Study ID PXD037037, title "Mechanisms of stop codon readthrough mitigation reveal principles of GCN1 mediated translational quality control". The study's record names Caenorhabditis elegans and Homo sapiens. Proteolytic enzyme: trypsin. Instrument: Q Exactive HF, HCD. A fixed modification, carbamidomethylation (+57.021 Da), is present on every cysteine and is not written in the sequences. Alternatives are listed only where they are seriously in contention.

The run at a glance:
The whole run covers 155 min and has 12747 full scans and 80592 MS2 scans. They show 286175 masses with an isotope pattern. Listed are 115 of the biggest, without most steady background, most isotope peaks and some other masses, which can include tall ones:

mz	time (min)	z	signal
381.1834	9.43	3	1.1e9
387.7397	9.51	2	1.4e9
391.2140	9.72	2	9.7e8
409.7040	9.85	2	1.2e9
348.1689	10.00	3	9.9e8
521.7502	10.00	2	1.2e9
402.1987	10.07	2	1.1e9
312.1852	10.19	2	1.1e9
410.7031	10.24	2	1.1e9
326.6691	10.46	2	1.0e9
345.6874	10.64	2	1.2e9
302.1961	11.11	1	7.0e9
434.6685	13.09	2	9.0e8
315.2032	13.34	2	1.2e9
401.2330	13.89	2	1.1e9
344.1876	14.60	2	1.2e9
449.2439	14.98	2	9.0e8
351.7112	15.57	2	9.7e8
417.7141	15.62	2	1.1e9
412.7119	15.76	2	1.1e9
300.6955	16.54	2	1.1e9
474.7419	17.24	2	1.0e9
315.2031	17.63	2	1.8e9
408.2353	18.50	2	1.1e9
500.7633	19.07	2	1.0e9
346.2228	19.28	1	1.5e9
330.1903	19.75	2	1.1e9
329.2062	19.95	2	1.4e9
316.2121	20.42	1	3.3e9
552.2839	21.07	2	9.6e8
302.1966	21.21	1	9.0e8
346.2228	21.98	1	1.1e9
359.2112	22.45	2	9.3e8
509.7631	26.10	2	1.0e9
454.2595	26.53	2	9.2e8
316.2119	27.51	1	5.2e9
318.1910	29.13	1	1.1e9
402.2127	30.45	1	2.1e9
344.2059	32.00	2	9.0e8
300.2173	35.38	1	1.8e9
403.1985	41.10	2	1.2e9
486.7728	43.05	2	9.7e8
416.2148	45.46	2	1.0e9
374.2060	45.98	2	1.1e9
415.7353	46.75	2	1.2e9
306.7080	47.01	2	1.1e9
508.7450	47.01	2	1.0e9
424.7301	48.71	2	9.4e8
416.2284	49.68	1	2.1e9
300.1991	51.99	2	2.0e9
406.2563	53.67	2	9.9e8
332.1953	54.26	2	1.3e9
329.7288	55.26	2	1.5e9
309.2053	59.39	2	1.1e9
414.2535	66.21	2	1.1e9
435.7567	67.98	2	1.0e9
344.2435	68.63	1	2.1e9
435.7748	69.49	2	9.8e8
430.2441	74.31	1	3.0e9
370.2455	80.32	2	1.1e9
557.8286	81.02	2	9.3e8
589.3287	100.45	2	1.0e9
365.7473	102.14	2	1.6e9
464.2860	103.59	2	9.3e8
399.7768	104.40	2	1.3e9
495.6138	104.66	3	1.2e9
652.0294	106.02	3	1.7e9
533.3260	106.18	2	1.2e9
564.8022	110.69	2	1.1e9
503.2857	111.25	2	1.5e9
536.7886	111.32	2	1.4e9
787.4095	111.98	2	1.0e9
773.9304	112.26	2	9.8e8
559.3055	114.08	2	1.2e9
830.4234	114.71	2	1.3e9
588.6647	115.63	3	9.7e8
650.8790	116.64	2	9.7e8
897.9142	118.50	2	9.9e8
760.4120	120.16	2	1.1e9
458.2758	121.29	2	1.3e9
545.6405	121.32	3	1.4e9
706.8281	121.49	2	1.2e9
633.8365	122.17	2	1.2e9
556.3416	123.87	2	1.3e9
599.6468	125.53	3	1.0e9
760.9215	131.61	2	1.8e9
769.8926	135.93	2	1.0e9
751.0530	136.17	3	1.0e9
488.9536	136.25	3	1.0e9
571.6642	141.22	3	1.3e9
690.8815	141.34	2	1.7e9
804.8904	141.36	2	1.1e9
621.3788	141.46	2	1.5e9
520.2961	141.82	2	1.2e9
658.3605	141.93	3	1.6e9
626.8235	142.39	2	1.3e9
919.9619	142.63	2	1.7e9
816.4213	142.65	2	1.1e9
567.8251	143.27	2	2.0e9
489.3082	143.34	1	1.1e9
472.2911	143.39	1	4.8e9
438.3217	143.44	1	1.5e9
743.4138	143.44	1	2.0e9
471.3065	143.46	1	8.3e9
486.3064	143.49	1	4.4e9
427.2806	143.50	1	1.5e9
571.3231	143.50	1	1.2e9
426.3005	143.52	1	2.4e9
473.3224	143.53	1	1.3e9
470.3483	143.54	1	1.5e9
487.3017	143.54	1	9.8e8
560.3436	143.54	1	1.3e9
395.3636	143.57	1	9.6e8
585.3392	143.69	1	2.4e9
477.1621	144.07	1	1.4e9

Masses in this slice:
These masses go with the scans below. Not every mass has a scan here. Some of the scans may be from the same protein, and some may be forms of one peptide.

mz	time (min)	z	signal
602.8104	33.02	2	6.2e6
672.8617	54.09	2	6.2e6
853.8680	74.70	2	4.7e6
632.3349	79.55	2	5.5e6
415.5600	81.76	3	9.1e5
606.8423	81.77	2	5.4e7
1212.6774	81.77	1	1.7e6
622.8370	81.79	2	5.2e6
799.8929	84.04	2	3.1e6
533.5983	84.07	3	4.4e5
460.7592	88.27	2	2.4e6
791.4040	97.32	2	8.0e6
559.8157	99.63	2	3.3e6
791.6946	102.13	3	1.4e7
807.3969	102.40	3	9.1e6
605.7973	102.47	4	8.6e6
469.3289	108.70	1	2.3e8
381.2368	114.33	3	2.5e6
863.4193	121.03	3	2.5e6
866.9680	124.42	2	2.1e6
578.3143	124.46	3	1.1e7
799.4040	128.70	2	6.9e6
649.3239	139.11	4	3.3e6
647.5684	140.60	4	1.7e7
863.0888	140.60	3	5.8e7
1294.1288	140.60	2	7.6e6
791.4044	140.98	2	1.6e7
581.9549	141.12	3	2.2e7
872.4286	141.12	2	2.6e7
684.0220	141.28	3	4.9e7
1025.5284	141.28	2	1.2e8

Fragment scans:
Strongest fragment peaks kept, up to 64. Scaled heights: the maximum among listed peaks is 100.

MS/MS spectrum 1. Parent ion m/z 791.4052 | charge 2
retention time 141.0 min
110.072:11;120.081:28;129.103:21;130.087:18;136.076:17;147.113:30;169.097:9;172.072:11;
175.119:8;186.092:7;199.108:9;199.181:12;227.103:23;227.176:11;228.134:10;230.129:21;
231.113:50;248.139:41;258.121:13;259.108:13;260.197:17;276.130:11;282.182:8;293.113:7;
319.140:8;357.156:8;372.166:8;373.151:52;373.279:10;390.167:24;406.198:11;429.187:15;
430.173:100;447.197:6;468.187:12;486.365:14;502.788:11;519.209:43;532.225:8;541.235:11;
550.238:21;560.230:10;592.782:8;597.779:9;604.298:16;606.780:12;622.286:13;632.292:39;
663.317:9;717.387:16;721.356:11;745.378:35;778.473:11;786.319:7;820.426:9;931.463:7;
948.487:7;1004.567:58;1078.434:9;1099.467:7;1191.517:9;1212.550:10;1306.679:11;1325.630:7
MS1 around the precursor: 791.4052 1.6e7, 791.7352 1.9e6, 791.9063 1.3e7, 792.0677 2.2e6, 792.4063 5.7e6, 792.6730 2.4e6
ID: QFNGMPEYELLIK
Confidence: 0.99
Protein: Vitellogenin-2 (vit-2, P05690)
Fragment ions:
ion	m/z
immonium F	120.081
y1-H2O	129.103
y1-NH3	130.087
immonium Y	136.076
y1	147.113
int(NG)	172.072
int(PE-CO)	199.108
int(LL-CO)	199.181
int(PE)	227.103
int(LL)	227.176
a2	248.139
b2-H2O	258.121
b2-NH3	259.108
y2	260.197
int(EY)	293.113
int(FNG)	319.140
b3-H2O	372.166
b3-NH3	373.151
y3	373.279
int(PEY)	390.167
int(YEL)	406.198
b4-H2O	429.187
b4-NH3	430.173
b4	447.197
y4	486.365
y8^2	502.788
int(PEYE)	519.209
b5-H2O	560.230
int(PEYEL)	632.292
int(PEYELL)	745.378
y6	778.473
b7-H2O	786.319
y8	1004.567
b9-H2O	1078.434
b10-H2O	1191.517
y11	1306.679

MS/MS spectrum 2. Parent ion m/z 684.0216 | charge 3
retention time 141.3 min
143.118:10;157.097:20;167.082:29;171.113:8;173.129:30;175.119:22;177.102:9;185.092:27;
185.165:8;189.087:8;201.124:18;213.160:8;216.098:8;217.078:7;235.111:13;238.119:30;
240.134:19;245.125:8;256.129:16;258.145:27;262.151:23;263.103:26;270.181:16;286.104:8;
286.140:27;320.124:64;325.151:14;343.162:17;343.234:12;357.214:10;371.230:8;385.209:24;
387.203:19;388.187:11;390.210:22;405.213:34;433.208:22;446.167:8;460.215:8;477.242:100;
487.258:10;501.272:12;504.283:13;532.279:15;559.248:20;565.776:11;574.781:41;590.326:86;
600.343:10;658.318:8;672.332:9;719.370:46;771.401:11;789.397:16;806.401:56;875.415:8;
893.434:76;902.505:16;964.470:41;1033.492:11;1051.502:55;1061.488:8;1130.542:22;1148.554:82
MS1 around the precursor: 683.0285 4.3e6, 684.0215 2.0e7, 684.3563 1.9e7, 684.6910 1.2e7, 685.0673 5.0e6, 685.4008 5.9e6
ID: FDGLVLSGLPSASSELSQSR
Confidence: 0.99
Protein: Vitellogenin-2 (vit-2, P05690)
Fragment ions:
ion	m/z
int(GL-CO)	143.118
int(PS-CO)	157.097
int(PS-H2O)	167.082
int(GL)	171.113
int(LS-CO)	173.129
y1	175.119
int(PS)	185.092
int(LV-CO)	185.165
int(LS)	201.124
int(LV)	213.160
int(SQ)	216.098
a2	235.111
int(PSA-H2O)	238.119
int(LSG-H2O)	240.134
y2-NH3	245.125
int(PSA)	256.129
int(LSG)	258.145
y2	262.151
b2	263.103
int(GLV)	270.181
int(DGL)	286.140
b3	320.124
int(PSAS)	343.162
int(VLSG)	357.214
int(LSGL)	371.230
int(DGLV)	385.209
y3	390.210
a4	405.213
b4	433.208
y4-NH3	460.215
y4	477.242
a5	504.283
b5	532.279
y11-H2O^2	565.776
y11^2	574.781
y5	590.326
y6	719.370
b8-H2O	771.401
y7	806.401
y8-H2O	875.415
y8	893.434
b9	902.505
y9	964.470
y10-H2O	1033.492
y10	1051.502
y11-H2O	1130.542
y11	1148.554

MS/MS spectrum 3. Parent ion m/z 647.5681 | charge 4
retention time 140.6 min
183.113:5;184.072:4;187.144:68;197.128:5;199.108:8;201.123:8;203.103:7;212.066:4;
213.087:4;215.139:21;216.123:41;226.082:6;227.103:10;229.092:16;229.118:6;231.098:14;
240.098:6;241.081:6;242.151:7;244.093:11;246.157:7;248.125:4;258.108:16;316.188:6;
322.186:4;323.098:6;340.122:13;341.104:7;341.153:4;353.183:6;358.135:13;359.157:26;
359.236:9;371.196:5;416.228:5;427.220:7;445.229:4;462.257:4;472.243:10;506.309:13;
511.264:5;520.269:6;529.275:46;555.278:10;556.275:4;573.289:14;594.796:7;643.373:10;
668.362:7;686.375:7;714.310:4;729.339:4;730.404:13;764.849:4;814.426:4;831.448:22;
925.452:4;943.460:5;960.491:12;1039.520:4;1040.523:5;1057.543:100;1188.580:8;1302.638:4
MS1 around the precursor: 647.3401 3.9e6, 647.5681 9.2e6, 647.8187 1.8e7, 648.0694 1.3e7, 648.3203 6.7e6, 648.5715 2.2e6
ID: TITEQIQEVENNMPETSHFLAR
Confidence: 0.99
Protein: Vitellogenin-2 (vit-2, P05690)
Fragment ions:
ion	m/z
a2	187.144
b2-H2O	197.128
int(PE-CO)	199.108
int(EV-CO)	201.123
int(TE-CO)	203.103
int(TE-H2O)	213.087
b2	215.139
int(EN-H2O)	226.082
int(PE)	227.103
int(NN)	229.092
int(EV)	229.118
int(TE)	231.098
int(EQ-H2O)	240.098
int(QI)	242.151
int(EN)	244.093
y2	246.157
int(EQ)	258.108
b3	316.188
y5^2	322.186
y9^3	353.183
int(ENN)	358.135
int(TEQ)	359.157
y3	359.236
y7^2	416.228
b4-H2O	427.220
b4	445.229
y8-NH3^2	472.243
y4	506.309
y9-H2O^2	520.269
y9^2	529.275
b5-H2O	555.278
b5	573.289
y10^2	594.796
y5	643.373
b6-H2O	668.362
b6	686.375
y6	730.404
y13-NH3^2	764.849
b7	814.426
y7	831.448
b8-H2O	925.452
y8	960.491
y9-H2O	1039.520
y9-NH3	1040.523
y9	1057.543
y10	1188.580
y11	1302.638

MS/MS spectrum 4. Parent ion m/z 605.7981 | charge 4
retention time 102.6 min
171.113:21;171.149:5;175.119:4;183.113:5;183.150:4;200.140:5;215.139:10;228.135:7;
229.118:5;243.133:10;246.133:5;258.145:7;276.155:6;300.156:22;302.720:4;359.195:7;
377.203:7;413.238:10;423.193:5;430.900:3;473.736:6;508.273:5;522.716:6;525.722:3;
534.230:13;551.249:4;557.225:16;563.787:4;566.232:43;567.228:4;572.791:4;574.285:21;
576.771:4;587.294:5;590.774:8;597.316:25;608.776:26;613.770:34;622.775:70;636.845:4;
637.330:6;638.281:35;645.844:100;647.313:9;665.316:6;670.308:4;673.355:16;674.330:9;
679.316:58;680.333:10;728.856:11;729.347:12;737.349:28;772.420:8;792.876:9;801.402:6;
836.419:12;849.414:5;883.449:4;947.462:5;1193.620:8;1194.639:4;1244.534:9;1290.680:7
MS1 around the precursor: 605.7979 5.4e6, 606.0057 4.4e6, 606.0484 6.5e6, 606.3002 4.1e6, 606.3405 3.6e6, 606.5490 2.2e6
ID: M(diox)MHTRPEESLLVQVVSQM(ox)EK
Confidence: 0.45
Competing matches: MM(diox)HTRPEESLLVQVVSQM(ox)EK, probability 0.40
Protein: Vitellogenin-2 (vit-2, P05690) (or a close relative)
Fragment ions for the leading candidate:
ion	m/z
int(VQ-CO)	200.140
int(VQ)	228.135
y2-H2O	258.145
y2	276.155
y3-CH4SO	359.195
y3	423.193
y8-H2O^2	473.736
b8^2	522.716
y4	551.249
b9-H2O^2	557.225
b9^2	566.232
y5-CH4SO	574.285
b10-H2O^2	613.770
b10^2	622.775
y11-NH3^2	636.845
y5	638.281
b11-H2O^2	670.308
y6-CH4SO	673.355
b11^2	679.316
b12^2	728.856
y6	737.349
y7-CH4SO	772.420
b13^2	792.876
y7	836.419
b10	1244.534

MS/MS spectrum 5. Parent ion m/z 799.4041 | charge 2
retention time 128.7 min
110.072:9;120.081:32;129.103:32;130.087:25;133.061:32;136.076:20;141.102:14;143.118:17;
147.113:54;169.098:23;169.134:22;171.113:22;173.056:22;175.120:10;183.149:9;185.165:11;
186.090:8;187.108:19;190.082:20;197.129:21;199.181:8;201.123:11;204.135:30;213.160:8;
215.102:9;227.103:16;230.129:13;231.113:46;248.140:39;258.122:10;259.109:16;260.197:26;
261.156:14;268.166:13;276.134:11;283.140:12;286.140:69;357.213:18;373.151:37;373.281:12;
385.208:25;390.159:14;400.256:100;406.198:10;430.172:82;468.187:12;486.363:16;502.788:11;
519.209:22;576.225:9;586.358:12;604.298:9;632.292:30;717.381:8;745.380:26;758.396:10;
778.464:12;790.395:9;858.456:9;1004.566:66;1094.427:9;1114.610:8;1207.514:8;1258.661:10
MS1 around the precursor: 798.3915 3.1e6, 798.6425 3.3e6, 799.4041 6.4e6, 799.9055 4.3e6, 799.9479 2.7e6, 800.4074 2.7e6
Against scan 1, this peptide measures about 16.00 Da heavier. Recurring here: that scan's y1, y2, y3, y4, y6, y8 and y8^2.
ID: QFNGM(ox)PEYELLIK
Confidence: 0.99
Protein: Vitellogenin-2 (vit-2, P05690)
Fragment ions:
ion	m/z
immonium F	120.081
y1-H2O	129.103
y1-NH3	130.087
immonium Y	136.076
y1	147.113
a2	248.140
b2-H2O	258.122
b2-NH3	259.109
y2	260.197
b2	276.134
b3-NH3	373.151
y3	373.281
int(YEL)	406.198
b4-NH3	430.172
y4	486.363
y8^2	502.788
int(PEYE)	519.209
b5-H2O	576.225
int(PEYEL)	632.292
int(PEYELL)	745.380
y6	778.464
precursor-H2O^2	790.395
y8	1004.566
b9-H2O	1094.427
b10-H2O	1207.514
y11-CH4SO	1258.661

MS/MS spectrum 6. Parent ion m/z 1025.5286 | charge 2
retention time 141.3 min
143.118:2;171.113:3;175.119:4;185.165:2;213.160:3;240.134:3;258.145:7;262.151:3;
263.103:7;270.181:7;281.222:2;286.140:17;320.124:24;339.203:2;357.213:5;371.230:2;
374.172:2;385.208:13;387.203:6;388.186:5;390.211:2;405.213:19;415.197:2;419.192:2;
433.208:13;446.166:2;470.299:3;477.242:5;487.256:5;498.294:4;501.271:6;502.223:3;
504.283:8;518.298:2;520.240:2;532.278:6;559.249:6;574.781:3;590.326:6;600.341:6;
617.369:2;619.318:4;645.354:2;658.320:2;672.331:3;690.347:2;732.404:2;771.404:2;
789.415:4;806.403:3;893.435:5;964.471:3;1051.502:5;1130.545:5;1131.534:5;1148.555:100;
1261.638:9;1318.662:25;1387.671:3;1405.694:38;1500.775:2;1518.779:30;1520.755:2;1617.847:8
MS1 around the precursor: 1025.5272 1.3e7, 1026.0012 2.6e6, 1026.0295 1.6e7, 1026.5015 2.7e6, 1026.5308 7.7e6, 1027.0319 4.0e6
The same neutral mass as scan 2, at another charge and at about the same time. Shared peaks include scan 2's y4, y5, y7, y8, y9, y10, y11 and y11^2.
ID: FDGLVLSGLPSASSELSQSR
Confidence: 0.99
Protein: Vitellogenin-2 (vit-2, P05690)
Fragment ions:
ion	m/z
int(GL-CO)	143.118
int(GL)	171.113
y1	175.119
int(LV-CO)	185.165
int(LV)	213.160
int(LSG-H2O)	240.134
int(LSG)	258.145
y2	262.151
b2	263.103
int(GLV)	270.181
int(DGL)	286.140
b3	320.124
int(VLSG)	357.213
int(LSGL)	371.230
int(DGLV)	385.208
y3	390.211
a4	405.213
b4-H2O	415.197
b4	433.208
y4	477.242
a5	504.283
b5	532.278
y11^2	574.781
y5	590.326
b8-H2O	771.404
b8	789.415
y7	806.403
y8	893.435
y9	964.471
y10	1051.502
y11-H2O	1130.545
y11-NH3	1131.534
y11	1148.555
y12	1261.638
y13	1318.662
y14-H2O	1387.671
y14	1405.694
y15-H2O	1500.775
y15	1518.779
y16	1617.847

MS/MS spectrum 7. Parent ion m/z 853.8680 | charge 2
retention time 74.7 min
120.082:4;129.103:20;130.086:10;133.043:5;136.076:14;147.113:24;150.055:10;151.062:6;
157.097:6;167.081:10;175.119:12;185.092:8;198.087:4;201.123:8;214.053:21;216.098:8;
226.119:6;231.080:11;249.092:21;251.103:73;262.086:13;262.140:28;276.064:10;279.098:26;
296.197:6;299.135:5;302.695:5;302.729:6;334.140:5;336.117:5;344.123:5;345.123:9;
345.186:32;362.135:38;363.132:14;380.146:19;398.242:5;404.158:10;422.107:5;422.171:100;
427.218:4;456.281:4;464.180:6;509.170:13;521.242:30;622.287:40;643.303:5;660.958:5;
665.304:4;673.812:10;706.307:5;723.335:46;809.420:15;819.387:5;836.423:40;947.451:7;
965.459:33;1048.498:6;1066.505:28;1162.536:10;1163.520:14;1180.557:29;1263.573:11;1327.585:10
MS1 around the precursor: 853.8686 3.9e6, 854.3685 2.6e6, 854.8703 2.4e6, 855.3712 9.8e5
ID: DYTM(ox)NTELTTVCDK
Confidence: 0.99
Protein: Vitellogenin-2 (vit-2, P05690)
Fragment ions:
ion	m/z
y1-H2O	129.103
y1-NH3	130.086
immonium C(cam)	133.043
immonium Y	136.076
y1	147.113
int(NT-H2O)	198.087
int(TV)	201.123
int(NT)	216.098
int(TM(ox)-H2O)	231.080
int(TM(ox))	249.092
a2	251.103
int(M(ox)N)	262.086
y2	262.140
int(CD)	276.064
b2	279.098
int(TM(ox)N-H2O)	345.123
b3-H2O	362.135
int(TM(ox)N)	363.132
b3	380.146
y3-H2O	404.158
y3	422.171
int(TM(ox)NT)	464.180
b4-H2O	509.170
y4	521.242
y5	622.287
y6-NH3	706.307
y6	723.335
y7-NH3	819.387
y7	836.423
y8-H2O	947.451
y8	965.459
y9-H2O	1048.498
y9	1066.505
y10-H2O	1162.536
y10-NH3	1163.520
y10	1180.557
y11	1327.585

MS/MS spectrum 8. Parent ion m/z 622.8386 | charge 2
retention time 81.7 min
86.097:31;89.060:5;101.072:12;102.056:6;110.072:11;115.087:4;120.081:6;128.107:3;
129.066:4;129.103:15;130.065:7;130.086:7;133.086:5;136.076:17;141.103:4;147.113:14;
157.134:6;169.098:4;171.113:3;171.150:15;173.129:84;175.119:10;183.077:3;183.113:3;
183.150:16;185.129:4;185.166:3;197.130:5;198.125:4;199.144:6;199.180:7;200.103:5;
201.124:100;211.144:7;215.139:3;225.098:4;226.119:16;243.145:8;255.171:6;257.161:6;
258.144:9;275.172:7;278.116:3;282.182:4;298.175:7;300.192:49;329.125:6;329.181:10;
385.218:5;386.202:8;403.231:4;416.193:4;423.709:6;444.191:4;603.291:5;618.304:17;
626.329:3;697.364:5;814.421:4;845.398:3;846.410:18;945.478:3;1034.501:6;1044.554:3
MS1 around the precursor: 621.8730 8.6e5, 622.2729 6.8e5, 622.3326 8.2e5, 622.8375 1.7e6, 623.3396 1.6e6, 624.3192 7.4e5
ID: TVVVPQW(diox)QQK
Confidence: 0.85
Protein: Vitellogenin-2 (vit-2, P05690) (or a close relative)
Fragment ions:
ion	m/z
immonium Q	101.072
y1-H2O	129.103
y1-NH3	130.086
y1	147.113
int(VV-CO)	171.150
a2	173.129
b2-H2O	183.113
int(VP)	197.130
int(PQ-CO)	198.125
int(VV)	199.144
b2	201.124
int(PQ)	226.119
y2-H2O	257.161
y2-NH3	258.144
y2	275.172
b3-H2O	282.182
b3	300.192
y3-H2O	385.218
y3-NH3	386.202
y3	403.231
y6^2	423.709
int(PQW(diox))	444.191
y4-H2O	603.291
y6	846.410
y7	945.478
y8	1044.554

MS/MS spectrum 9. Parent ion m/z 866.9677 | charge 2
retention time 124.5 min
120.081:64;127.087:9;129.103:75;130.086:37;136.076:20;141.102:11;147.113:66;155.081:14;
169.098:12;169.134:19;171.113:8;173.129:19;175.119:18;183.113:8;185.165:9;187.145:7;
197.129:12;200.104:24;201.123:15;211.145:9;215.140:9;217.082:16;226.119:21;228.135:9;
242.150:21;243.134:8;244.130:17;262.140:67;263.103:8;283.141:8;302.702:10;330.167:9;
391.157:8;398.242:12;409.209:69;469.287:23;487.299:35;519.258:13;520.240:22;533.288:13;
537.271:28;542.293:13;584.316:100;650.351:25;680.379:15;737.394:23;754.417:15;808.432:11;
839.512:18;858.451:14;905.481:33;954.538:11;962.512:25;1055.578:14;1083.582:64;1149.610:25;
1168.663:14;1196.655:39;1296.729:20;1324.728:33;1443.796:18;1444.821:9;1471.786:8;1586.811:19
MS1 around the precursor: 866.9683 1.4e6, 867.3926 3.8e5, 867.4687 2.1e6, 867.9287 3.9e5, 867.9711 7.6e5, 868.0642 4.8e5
ID: AQLRN(deam)GLISELQFDK
Confidence: 0.99
Protein: Vitellogenin-2 (vit-2, P05690)
Fragment ions:
ion	m/z
immonium F	120.081
y1-H2O	129.103
y1-NH3	130.086
y1	147.113
int(GL)	171.113
int(IS-CO)	173.129
int(IS-H2O)	183.113
b2	200.104
int(IS)	201.123
int(EL-CO)	215.140
int(SE)	217.082
int(QL)	242.150
int(EL)	243.134
y2-H2O	244.130
y2	262.140
int(FD)	263.103
int(ISE)	330.167
y3	409.209
b4	469.287
y4-H2O	519.258
y4-NH3	520.240
b10-H2O^2	533.288
y4	537.271
b10^2	542.293
b5	584.316
y5	650.351
b7-NH3	737.394
b7	754.417
precursor-NH3^2	858.451
b9	954.538
b10	1083.582
y10	1149.610
a11	1168.663
b11	1196.655
a12	1296.729
b12	1324.728
a13	1443.796
b13	1471.786
b14	1586.811

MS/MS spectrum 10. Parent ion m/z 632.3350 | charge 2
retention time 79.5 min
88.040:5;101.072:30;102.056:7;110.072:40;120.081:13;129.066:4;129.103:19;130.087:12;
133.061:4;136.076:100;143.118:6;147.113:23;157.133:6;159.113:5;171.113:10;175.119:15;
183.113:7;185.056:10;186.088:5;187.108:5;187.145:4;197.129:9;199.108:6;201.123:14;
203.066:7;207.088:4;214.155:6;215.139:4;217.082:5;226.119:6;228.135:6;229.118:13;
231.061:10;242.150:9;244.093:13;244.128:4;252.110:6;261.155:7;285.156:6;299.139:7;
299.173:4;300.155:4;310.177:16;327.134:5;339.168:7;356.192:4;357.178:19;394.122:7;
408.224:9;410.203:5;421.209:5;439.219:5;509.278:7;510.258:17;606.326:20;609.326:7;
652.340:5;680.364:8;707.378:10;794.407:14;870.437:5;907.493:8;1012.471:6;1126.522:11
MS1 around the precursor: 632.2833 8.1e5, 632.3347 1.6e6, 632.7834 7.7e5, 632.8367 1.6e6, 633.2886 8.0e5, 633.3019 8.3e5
ID: LN(deam)QINAVAEYK
Confidence: 0.95
Protein: Vitellogenin-2 (vit-2, P05690) (or a close relative)
Fragment ions:
ion	m/z
immonium Q	101.072
immonium E	102.056
y1-H2O	129.103
y1-NH3	130.087
immonium Y	136.076
int(AV-CO)	143.118
y1	147.113
int(AV)	171.113
int(NA)	186.088
a2	201.123
int(QI-CO)	214.155
int(IN)	228.135
b2	229.118
int(QI)	242.150
int(N(deam)Q)	244.093
int(NAV)	285.156
int(INA)	299.173
int(VAE)	300.155
y2	310.177
b3-H2O	339.168
int(QIN)	356.192
b3	357.178
y3-H2O	421.209
y3	439.219
y9-H2O^2	509.278
y4	510.258
y5	609.326
y6	680.364
y7	794.407
y8	907.493

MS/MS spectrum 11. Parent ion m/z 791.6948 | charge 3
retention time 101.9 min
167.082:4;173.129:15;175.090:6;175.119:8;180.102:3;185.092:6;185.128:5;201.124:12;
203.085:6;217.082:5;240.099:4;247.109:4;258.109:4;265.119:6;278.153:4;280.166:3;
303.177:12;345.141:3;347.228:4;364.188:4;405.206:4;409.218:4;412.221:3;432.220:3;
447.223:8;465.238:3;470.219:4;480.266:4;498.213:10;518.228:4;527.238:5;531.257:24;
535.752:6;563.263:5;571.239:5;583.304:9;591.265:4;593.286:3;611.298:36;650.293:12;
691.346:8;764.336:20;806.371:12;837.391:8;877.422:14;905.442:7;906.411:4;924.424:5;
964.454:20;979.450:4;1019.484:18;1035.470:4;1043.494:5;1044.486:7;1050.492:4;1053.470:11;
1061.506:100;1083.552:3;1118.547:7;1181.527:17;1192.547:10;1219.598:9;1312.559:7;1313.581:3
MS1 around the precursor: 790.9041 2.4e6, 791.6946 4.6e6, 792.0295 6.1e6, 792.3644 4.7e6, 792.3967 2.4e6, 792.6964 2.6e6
ID: MAASHLPESEQMPSLNSMEQR
Confidence: 0.99
Protein: Vitellogenin-2 (vit-2, P05690)
Fragment ions:
ion	m/z
int(PS-H2O)	167.082
int(SL-CO)	173.129
a2	175.090
y1	175.119
int(PS)	185.092
int(SL)	201.124
b2	203.085
int(ES)	217.082
int(EQ-H2O)	240.099
int(EQ)	258.109
y2	303.177
int(SEQ)	345.141
int(ASHL)	409.218
int(PSLN)	412.221
y3	432.220
a5	470.219
b5	498.213
b10-H2O^2	518.228
b10^2	527.238
y9^2	531.257
y4	563.263
int(PESEQ)	571.239
a6	583.304
b11^2	591.265
b6-H2O	593.286
b6	611.298
y5	650.293
y6	764.336
b8	837.391
y7	877.422
b9-H2O	906.411
b9	924.424
y8	964.454
y9-H2O	1043.494
y9-NH3	1044.486
b10	1053.470
y9	1061.506
b11	1181.527
y10	1192.547
b12	1312.559

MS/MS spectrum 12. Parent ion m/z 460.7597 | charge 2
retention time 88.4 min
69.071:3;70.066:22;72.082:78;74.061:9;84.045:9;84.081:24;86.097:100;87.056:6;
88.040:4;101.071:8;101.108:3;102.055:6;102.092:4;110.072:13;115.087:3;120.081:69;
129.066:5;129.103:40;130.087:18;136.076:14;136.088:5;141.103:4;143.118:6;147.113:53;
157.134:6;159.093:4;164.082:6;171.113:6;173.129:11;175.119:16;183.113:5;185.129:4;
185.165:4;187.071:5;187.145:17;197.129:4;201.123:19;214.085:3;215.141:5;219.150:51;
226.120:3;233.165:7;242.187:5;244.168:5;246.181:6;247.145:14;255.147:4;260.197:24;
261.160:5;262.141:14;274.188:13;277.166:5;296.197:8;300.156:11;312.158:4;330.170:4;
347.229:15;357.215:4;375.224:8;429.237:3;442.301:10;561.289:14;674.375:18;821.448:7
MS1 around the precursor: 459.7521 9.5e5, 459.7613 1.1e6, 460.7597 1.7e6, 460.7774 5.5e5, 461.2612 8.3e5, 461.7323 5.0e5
ID: VFLGELDK
Confidence: 0.99
Protein: Myosin IA (hum-5, G5ECZ0)
Fragment ions:
ion	m/z
immonium V	72.082
immonium E-H2O	84.045
immonium K-NH3	84.081
immonium L/I	86.097
immonium D	88.040
immonium K	101.108
immonium E	102.055
immonium F	120.081
y1-H2O	129.103
y1-NH3	130.087
int(LG-CO)	143.118
y1	147.113
int(LG)	171.113
int(GE)	187.071
a2	219.150
int(FL-CO)	233.165
b2	247.145
int(FL)	261.160
y2	262.141
int(LGE)	300.156
y3-H2O	357.215
y3	375.224
y5	561.289
y6	674.375
y7	821.448

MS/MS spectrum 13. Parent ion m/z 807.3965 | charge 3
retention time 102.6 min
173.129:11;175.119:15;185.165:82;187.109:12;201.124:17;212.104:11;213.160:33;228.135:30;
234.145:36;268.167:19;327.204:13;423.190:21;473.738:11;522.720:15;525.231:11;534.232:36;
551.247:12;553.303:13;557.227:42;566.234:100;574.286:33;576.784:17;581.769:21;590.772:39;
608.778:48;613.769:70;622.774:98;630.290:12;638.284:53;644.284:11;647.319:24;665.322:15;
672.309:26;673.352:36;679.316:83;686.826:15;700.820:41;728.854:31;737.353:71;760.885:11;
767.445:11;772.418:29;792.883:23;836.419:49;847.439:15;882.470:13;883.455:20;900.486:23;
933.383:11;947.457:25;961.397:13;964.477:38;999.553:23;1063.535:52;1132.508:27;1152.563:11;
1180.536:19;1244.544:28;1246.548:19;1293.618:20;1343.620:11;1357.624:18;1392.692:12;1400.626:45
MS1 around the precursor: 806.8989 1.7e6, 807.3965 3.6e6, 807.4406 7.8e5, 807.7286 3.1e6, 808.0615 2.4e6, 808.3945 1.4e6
ID: MM(diox)HTRPEESLLVQVVSQM(ox)EK
Confidence: 0.50
Competing matches: M(diox)MHTRPEESLLVQVVSQM(ox)EK, probability 0.35
Protein: Vitellogenin-2 (vit-2, P05690) (or a close relative)
Fragment ions for the leading candidate:
ion	m/z
int(SL-CO)	173.129
int(LV-CO)	185.165
int(VS)	187.109
int(SL)	201.124
int(LV)	213.160
int(VQ)	228.135
int(VQV)	327.204
y3	423.190
y8-H2O^2	473.738
b8^2	522.720
y4-NH3	534.232
y4	551.247
b9-H2O^2	557.227
b9^2	566.234
y5-CH4SO	574.286
b10-H2O^2	613.769
b10^2	622.774
y5	638.284
y6-CH4SO	673.352
b11^2	679.316
b12^2	728.854
y6	737.353
y7-CH4SO	772.418
b13^2	792.883
y7	836.419
y8-CH4SO	900.486
y8-NH3	947.457
y8	964.477
y9-CH4SO	999.553
y9	1063.535
b10	1244.544
b11	1357.624

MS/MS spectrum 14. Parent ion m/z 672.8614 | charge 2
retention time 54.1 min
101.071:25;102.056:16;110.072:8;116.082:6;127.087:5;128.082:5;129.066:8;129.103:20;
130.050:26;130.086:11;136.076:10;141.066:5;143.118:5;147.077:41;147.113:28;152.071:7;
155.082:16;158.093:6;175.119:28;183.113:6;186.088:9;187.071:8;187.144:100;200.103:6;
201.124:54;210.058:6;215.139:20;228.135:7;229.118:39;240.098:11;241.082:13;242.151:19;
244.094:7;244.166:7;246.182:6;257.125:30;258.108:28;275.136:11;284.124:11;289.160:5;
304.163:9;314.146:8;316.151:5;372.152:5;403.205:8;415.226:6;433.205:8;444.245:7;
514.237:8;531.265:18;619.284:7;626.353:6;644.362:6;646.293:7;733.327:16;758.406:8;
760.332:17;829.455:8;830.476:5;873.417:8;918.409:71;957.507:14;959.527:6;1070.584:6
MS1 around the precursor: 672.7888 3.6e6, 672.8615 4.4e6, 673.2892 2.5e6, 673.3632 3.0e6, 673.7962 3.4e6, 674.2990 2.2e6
ID: KSEVTVNAQLQQ
Confidence: 0.99
Protein: Vitellogenin-2 (vit-2, P05690) (or a close relative)
Fragment ions:
ion	m/z
immonium Q	101.071
immonium E	102.056
y1-H2O	129.066
y1-NH3	130.050
y1	147.077
y2-H2O	257.125
y2-NH3	258.108
y2	275.136
b8^2	415.226
b4	444.245
b6-H2O	626.353
b6	644.362
b7	758.406
b9	957.507
b10	1070.584

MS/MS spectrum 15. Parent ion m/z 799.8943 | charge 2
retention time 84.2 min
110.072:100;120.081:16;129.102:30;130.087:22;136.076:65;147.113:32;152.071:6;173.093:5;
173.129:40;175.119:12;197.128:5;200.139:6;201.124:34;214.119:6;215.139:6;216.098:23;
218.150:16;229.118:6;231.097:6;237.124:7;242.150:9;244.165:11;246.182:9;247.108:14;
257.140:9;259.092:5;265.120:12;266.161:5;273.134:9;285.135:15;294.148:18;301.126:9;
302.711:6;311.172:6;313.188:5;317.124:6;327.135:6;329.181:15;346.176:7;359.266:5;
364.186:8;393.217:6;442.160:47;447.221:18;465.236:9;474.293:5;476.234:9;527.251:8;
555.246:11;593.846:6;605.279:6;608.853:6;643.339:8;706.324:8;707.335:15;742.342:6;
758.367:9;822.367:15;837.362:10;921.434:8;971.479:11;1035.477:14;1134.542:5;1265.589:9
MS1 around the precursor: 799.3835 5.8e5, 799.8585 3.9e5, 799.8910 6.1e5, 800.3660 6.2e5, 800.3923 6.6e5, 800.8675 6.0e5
ID: SLYTVNVN(deam)GQEVM(ox)K
Confidence: 0.99
Protein: Vitellogenin-2 (vit-2, P05690) (or a close relative)
Fragment ions:
ion	m/z
y1-H2O	129.102
y1-NH3	130.087
immonium Y	136.076
y1	147.113
a2	173.129
b2	201.124
y2	294.148
int(VNV)	313.188
b3-H2O	346.176
b3	364.186
y3	393.217
b4-H2O	447.221
b4	465.236
y6-CH4SO	643.339
y6	707.335
y7-CH4SO	758.367
y7	822.367
y8	921.434
y9-CH4SO	971.479
y9	1035.477
y10	1134.542

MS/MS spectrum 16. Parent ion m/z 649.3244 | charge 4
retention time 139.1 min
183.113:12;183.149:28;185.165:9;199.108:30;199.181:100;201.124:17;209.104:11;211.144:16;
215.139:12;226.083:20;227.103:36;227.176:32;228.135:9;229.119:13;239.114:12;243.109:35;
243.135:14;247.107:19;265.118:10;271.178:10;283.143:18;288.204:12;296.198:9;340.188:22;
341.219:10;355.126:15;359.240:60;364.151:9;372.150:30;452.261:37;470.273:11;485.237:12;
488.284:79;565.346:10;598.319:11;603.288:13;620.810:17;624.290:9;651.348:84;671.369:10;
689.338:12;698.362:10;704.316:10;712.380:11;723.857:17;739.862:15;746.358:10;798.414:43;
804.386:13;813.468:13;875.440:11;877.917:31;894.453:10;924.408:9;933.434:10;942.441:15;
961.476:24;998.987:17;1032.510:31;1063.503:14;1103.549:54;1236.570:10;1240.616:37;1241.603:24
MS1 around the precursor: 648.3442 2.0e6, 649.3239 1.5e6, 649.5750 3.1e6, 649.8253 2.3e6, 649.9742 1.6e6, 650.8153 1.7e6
ID: LLNQELEFETHHAAYFYEAIR
Confidence: 0.99
Protein: Vitellogenin-2 (vit-2, P05690)
Fragment ions:
ion	m/z
a2	199.181
int(HA)	209.104
int(EL-CO)	215.139
b2	227.176
int(LN)	228.135
int(TH)	239.114
int(NQ)	243.109
int(EL)	243.135
y2-NH3	271.178
y2	288.204
b3	341.219
y3	359.240
int(YEA)	364.151
int(NQE)	372.150
y4-H2O	470.273
int(LNQE)	485.237
y4	488.284
b5	598.319
y10^2	620.810
y5	651.348
y11^2	689.338
y12^2	739.862
b12^2	746.358
y6	798.414
y13^2	804.386
y14^2	877.917
y15-H2O^2	933.434
y15^2	942.441
y7	961.476
y16^2	998.987
y8	1032.510
y17^2	1063.503
y9	1103.549
y10	1240.616

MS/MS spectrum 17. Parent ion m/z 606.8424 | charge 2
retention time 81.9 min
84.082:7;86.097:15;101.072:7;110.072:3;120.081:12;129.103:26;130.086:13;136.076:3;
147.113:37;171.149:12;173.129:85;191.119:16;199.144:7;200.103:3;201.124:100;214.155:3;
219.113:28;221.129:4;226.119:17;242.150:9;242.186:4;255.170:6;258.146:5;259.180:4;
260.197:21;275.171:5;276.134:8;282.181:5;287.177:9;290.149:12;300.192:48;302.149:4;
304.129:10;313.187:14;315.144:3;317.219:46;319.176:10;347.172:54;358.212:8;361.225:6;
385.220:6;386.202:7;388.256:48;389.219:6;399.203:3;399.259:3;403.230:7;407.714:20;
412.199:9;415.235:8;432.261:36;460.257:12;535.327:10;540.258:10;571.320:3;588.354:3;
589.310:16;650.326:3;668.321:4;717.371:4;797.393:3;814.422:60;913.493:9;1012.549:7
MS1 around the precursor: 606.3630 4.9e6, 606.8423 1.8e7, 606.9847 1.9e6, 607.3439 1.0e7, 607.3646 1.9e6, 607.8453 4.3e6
Relative to scan 8, the neutral mass is about 31.99 Da lighter. Shared peaks include scan 8's b2, b3, y1, y2 and y3. Moved by the same mass, divided by the ion's charge: scan 8's y6 to 814.422, y6^2 to 407.714, y7 to 913.493, y8 to 1012.549.
ID: TVVVPQWQQK
Confidence: 0.99
Protein: Vitellogenin-2 (vit-2, P05690) (or a close relative)
Fragment ions:
ion	m/z
immonium K-NH3	84.082
immonium Q	101.072
y1-H2O	129.103
y1-NH3	130.086
y1	147.113
int(VV-CO)	171.149
a2	173.129
int(VV)	199.144
b2	201.124
int(PQ)	226.119
y2-NH3	258.146
y2	275.171
b3-H2O	282.181
b3	300.192
int(QW)	315.144
y3-H2O	385.220
y3-NH3	386.202
y6-NH3^2	399.203
b4	399.259
y3	403.230
y6^2	407.714
int(PQW)	412.199
int(PQWQ)	540.258
y4	589.310
y5	717.371
y6-NH3	797.393
y6	814.422
y7	913.493
y8	1012.549

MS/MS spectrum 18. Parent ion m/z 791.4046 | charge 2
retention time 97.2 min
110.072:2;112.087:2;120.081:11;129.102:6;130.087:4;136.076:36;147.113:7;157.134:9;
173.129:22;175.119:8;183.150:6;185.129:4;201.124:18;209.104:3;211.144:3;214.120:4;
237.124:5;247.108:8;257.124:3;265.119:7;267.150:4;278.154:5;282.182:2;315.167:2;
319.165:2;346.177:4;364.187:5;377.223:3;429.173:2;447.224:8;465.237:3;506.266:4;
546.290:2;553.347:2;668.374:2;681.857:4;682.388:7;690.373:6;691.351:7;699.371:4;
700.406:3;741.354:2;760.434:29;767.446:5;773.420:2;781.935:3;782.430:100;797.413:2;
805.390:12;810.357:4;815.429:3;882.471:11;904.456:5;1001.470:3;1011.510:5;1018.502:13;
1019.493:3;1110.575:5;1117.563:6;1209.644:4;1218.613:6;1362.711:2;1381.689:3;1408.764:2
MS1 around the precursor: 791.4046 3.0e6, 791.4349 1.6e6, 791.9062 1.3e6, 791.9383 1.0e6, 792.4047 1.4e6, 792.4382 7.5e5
Compared with scan 15, this peptide measures about 16.98 Da lighter. Recurring here: scan 15's b2, b3, b4 and y1. Shifted by that mass: scan 15's y7 to 805.390, y8 to 904.456, y9 to 1018.502, y10 to 1117.563.
ID: SLYTVNVNGQEVMK
Confidence: 0.99
Protein: Vitellogenin-2 (vit-2, P05690) (or a close relative)
Fragment ions:
ion	m/z
y1-H2O	129.102
y1-NH3	130.087
immonium Y	136.076
y1	147.113
a2	173.129
b2	201.124
y2	278.154
int(TVN)	315.167
b3-H2O	346.177
b3	364.187
y3	377.223
int(NGQE)	429.173
b4-H2O	447.224
b4	465.237
y4	506.266
b5-H2O	546.290
y6	691.351
y7	805.390
y8	904.456
y9-NH3	1001.470
y9	1018.502
y10	1117.563
y11	1218.613
y12	1381.689

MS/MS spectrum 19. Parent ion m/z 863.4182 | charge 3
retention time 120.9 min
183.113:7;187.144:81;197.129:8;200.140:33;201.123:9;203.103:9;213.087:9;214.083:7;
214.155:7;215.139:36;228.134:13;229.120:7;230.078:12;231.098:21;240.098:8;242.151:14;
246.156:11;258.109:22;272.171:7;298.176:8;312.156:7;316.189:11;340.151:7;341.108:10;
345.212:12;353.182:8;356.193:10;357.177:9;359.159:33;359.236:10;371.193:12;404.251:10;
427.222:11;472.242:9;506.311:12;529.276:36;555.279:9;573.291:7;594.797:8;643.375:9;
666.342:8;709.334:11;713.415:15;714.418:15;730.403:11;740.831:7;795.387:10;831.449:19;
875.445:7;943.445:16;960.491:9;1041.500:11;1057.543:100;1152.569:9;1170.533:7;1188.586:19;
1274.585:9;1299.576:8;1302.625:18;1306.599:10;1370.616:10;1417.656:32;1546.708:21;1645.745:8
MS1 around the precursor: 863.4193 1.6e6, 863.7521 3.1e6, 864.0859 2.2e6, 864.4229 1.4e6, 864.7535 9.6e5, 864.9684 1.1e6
Compared with scan 3, this peptide measures about 0.99 Da heavier. The peaks in common include that scan's y6, y7, y8, y9, y9^2, y10, y10^2 and y11.
ID: TITEQIQEVEN(deam)NMPETSHFLAR
Confidence: 0.90
Competing matches: TITEQIQEVENN(deam)MPETSHFLAR, probability 0.10
Protein: Vitellogenin-2 (vit-2, P05690)
Fragment ions for the leading candidate:
ion	m/z
a2	187.144
b2-H2O	197.129
int(EV-CO)	201.123
int(TE-CO)	203.103
int(TE-H2O)	213.087
int(QI-CO)	214.155
b2	215.139
int(EV)	229.120
int(N(deam)N)	230.078
int(TE)	231.098
int(EQ-H2O)	240.098
int(QI)	242.151
y2	246.156
int(EQ)	258.109
b3-H2O	298.176
b3	316.189
int(EQI-H2O)	353.182
int(QEV)	357.177
int(TEQ)	359.159
y3	359.236
int(EQI)	371.193
b4-H2O	427.222
y8-NH3^2	472.242
y4	506.311
y9^2	529.276
b5-H2O	555.279
b5	573.291
y10^2	594.797
y5	643.375
y12^2	709.334
y6	730.403
y7	831.449
y8	960.491
y9	1057.543
y10	1188.586
y11	1302.625
y12	1417.656
y13	1546.708

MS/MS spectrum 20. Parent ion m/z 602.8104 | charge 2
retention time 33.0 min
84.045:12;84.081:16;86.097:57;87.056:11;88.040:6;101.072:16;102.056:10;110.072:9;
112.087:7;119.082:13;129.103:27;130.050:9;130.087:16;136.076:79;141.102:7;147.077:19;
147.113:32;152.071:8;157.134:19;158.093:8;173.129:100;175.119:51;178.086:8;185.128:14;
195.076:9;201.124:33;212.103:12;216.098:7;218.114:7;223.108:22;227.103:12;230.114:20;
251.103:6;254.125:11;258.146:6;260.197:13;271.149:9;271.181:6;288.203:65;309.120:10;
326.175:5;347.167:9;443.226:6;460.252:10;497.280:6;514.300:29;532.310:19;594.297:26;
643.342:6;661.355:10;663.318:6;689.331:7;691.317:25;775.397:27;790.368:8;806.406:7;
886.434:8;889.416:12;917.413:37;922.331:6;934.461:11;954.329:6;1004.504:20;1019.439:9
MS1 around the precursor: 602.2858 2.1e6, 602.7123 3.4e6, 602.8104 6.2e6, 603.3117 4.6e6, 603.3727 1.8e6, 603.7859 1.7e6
ID: NRQYEPEIR
Confidence: 0.99
Protein: Vitellogenin-2 (vit-2, P05690) (or a close relative)
Fragment ions:
ion	m/z
immonium E-H2O	84.045
immonium L/I	86.097
a1	87.056
immonium Q	101.072
immonium E	102.056
immonium R-NH3	112.087
immonium Y	136.076
y1-NH3	158.093
y1	175.119
b2-NH3	254.125
b2	271.149
y2	288.203
y4	514.300
precursor-NH3^2	594.297
y5	643.342
a5	663.318
b5	691.317
y6	806.406
a7	889.416
b7	917.413
y7	934.461
Further peaks fit a co-eluting peptide: LANDTNDIGDR (2+), giving b2 185.128, y3 347.167, y4 460.252, y7 790.368, y9 1019.439

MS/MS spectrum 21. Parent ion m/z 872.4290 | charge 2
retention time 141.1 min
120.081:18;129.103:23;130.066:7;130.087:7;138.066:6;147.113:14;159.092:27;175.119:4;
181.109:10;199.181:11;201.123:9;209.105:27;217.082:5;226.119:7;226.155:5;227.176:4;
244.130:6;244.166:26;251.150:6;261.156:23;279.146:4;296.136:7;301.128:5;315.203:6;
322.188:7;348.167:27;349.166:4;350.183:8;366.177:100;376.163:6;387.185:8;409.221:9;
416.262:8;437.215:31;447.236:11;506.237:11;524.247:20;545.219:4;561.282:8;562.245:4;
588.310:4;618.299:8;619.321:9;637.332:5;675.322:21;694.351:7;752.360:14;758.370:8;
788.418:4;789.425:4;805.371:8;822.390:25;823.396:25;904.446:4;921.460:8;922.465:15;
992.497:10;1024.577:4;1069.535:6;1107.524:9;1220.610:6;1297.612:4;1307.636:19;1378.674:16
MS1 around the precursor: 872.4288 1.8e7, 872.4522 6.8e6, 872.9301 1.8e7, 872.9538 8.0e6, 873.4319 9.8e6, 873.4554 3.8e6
ID: DLHASLDAVFGGNWNK
Confidence: 0.99
Protein: Vitellogenin-2 (vit-2, P05690) (or a close relative)
Fragment ions:
ion	m/z
immonium F	120.081
y1-H2O	129.103
y1-NH3	130.087
y1	147.113
immonium W	159.092
int(HA-CO)	181.109
a2	201.123
int(HA)	209.105
y2-NH3	244.130
int(LH)	251.150
y2	261.156
int(HAS)	296.136
int(NW)	301.128
int(LHA)	322.188
b3-H2O	348.167
b3	366.177
int(FGGN)	376.163
a4	409.221
b4	437.215
y3	447.236
b5-H2O	506.237
b5	524.247
y4	561.282
y5	618.299
b6-H2O	619.321
b6	637.332
y6	675.322
b7	752.360
y14^2	758.370
y7	822.390
b8	823.396
b9-H2O	904.446
y8	921.460
b9	922.465
y9	992.497
b10	1069.535
y10	1107.524
y11	1220.610
b13	1297.612
y12	1307.636
y13	1378.674

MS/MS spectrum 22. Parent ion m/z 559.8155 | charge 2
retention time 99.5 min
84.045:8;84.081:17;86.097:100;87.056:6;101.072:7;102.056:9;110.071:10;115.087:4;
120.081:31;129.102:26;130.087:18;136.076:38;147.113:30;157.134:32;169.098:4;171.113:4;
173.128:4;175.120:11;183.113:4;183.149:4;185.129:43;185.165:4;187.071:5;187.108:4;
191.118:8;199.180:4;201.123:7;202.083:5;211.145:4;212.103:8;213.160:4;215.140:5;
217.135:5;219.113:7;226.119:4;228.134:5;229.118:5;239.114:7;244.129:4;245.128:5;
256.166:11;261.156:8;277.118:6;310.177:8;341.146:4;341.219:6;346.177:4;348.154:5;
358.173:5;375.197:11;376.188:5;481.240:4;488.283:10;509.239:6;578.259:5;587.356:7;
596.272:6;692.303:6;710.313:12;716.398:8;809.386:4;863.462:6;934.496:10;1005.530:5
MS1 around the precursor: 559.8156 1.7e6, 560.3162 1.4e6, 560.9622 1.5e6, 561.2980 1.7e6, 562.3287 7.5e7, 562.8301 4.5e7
ID: IAAFEVLNNK
Confidence: 0.99
Protein: Myosin IA (hum-5, G5ECZ0)
Fragment ions:
ion	m/z
immonium E-H2O	84.045
immonium K-NH3	84.081
immonium L/I	86.097
immonium N	87.056
immonium E	102.056
immonium F	120.081
y1-H2O	129.102
y1-NH3	130.087
y1	147.113
a2	157.134
b2	185.129
int(VL-CO)	185.165
int(AF-CO)	191.118
int(EV-CO)	201.123
int(VL)	213.160
int(AF)	219.113
int(LN)	228.134
int(EV)	229.118
y2-NH3	244.129
b3	256.166
y2	261.156
int(FE)	277.118
int(AFE)	348.154
y3-NH3	358.173
y3	375.197
int(FEV)	376.188
y4	488.283
y5	587.356
y6	716.398
y7	863.462
y8	934.496
y9	1005.530

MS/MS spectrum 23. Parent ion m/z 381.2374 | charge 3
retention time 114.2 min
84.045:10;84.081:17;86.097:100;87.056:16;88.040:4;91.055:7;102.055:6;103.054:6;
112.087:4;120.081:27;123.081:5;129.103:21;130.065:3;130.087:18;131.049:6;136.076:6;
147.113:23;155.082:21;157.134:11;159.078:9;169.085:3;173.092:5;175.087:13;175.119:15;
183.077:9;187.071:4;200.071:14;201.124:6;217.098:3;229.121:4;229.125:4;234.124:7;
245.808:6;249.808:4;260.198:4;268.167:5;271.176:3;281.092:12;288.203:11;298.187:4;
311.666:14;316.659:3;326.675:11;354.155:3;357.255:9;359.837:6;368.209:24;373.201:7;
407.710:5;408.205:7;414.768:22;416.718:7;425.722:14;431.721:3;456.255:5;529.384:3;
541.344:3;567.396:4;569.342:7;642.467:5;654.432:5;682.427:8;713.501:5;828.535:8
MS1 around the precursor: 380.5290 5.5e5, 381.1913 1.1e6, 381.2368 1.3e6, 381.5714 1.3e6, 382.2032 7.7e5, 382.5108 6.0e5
ID: EAIDALRLLK
Confidence: 0.99
Protein: Vitellogenin-2 (vit-2, P05690) (or a close relative)
Fragment ions:
ion	m/z
immonium E-H2O	84.045
immonium K-NH3	84.081
immonium L/I	86.097
immonium D	88.040
a1	102.055
immonium R-NH3	112.087
y1-H2O	129.103
y1-NH3	130.087
y1	147.113
a2	173.092
b2-H2O	183.077
y2	260.198
y6^2	357.255
y7^2	414.768
int(DALR)	456.255
y4	529.384
y5	642.467
y6	713.501
y7	828.535

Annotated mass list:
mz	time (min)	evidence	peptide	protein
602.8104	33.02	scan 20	NRQYEPEIR	vit-2 (or a close relative)
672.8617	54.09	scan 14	KSEVTVNAQLQQ	vit-2 (or a close relative)
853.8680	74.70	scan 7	DYTM(ox)NTELTTVCDK	vit-2
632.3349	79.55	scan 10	LN(deam)QINAVAEYK	vit-2 (or a close relative)
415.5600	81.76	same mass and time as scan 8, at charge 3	TVVVPQW(diox)QQK	vit-2 (or a close relative)
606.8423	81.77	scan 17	TVVVPQWQQK	vit-2 (or a close relative)
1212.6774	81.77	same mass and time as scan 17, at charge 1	TVVVPQWQQK	vit-2 (or a close relative)
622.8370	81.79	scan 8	TVVVPQW(diox)QQK	vit-2 (or a close relative)
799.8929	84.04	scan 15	SLYTVNVN(deam)GQEVM(ox)K	vit-2 (or a close relative)
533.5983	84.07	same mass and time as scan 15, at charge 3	SLYTVNVN(deam)GQEVM(ox)K	vit-2 (or a close relative)
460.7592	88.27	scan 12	VFLGELDK	hum-5
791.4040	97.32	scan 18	SLYTVNVNGQEVMK	vit-2 (or a close relative)
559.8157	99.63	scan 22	IAAFEVLNNK	hum-5
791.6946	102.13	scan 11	MAASHLPESEQMPSLNSMEQR	vit-2
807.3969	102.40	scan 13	MM(diox)HTRPEESLLVQVVSQM(ox)EK (site uncertain)	vit-2 (or a close relative)
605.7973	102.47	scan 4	M(diox)MHTRPEESLLVQVVSQM(ox)EK (site uncertain)	vit-2 (or a close relative)
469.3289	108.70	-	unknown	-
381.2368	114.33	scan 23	EAIDALRLLK	vit-2 (or a close relative)
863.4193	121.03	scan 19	TITEQIQEVEN(deam)NMPETSHFLAR (site uncertain)	vit-2
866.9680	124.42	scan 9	AQLRN(deam)GLISELQFDK	vit-2
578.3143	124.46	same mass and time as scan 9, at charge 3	AQLRN(deam)GLISELQFDK	vit-2
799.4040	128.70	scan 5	QFNGM(ox)PEYELLIK	vit-2
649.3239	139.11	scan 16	LLNQELEFETHHAAYFYEAIR	vit-2
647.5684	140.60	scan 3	TITEQIQEVENNMPETSHFLAR	vit-2
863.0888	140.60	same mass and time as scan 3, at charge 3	TITEQIQEVENNMPETSHFLAR	vit-2
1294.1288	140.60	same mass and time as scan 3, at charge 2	TITEQIQEVENNMPETSHFLAR	vit-2
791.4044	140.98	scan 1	QFNGMPEYELLIK	vit-2
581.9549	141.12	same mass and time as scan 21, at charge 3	DLHASLDAVFGGNWNK	vit-2 (or a close relative)
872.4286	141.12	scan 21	DLHASLDAVFGGNWNK	vit-2 (or a close relative)
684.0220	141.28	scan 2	FDGLVLSGLPSASSELSQSR	vit-2
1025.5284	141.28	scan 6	FDGLVLSGLPSASSELSQSR	vit-2

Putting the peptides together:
- Scans 1, 2, 3, 4, 5, 6, 7, 8, 9, 10, 11, 13, 14, 15, 16, 17, 18, 19, 20, 21 and 23: 15 peptides of Vitellogenin-2 (vit-2, P05690). These scans cover residues 34-53, 77-97, 113-127, 257-270, 338-359, 543-552, 569-577, 584-603, 686-701, 812-832, 963-972, 1089-1102, 1166-1177, 1191-1203 and 1207-1217 of its 1613 residues. 8 of the peptides could also come from a close relative.
- Scans 12 and 22: 2 peptides of Myosin IA (hum-5, G5ECZ0). These scans cover residues 475-482 and 809-818 of its 1017 residues.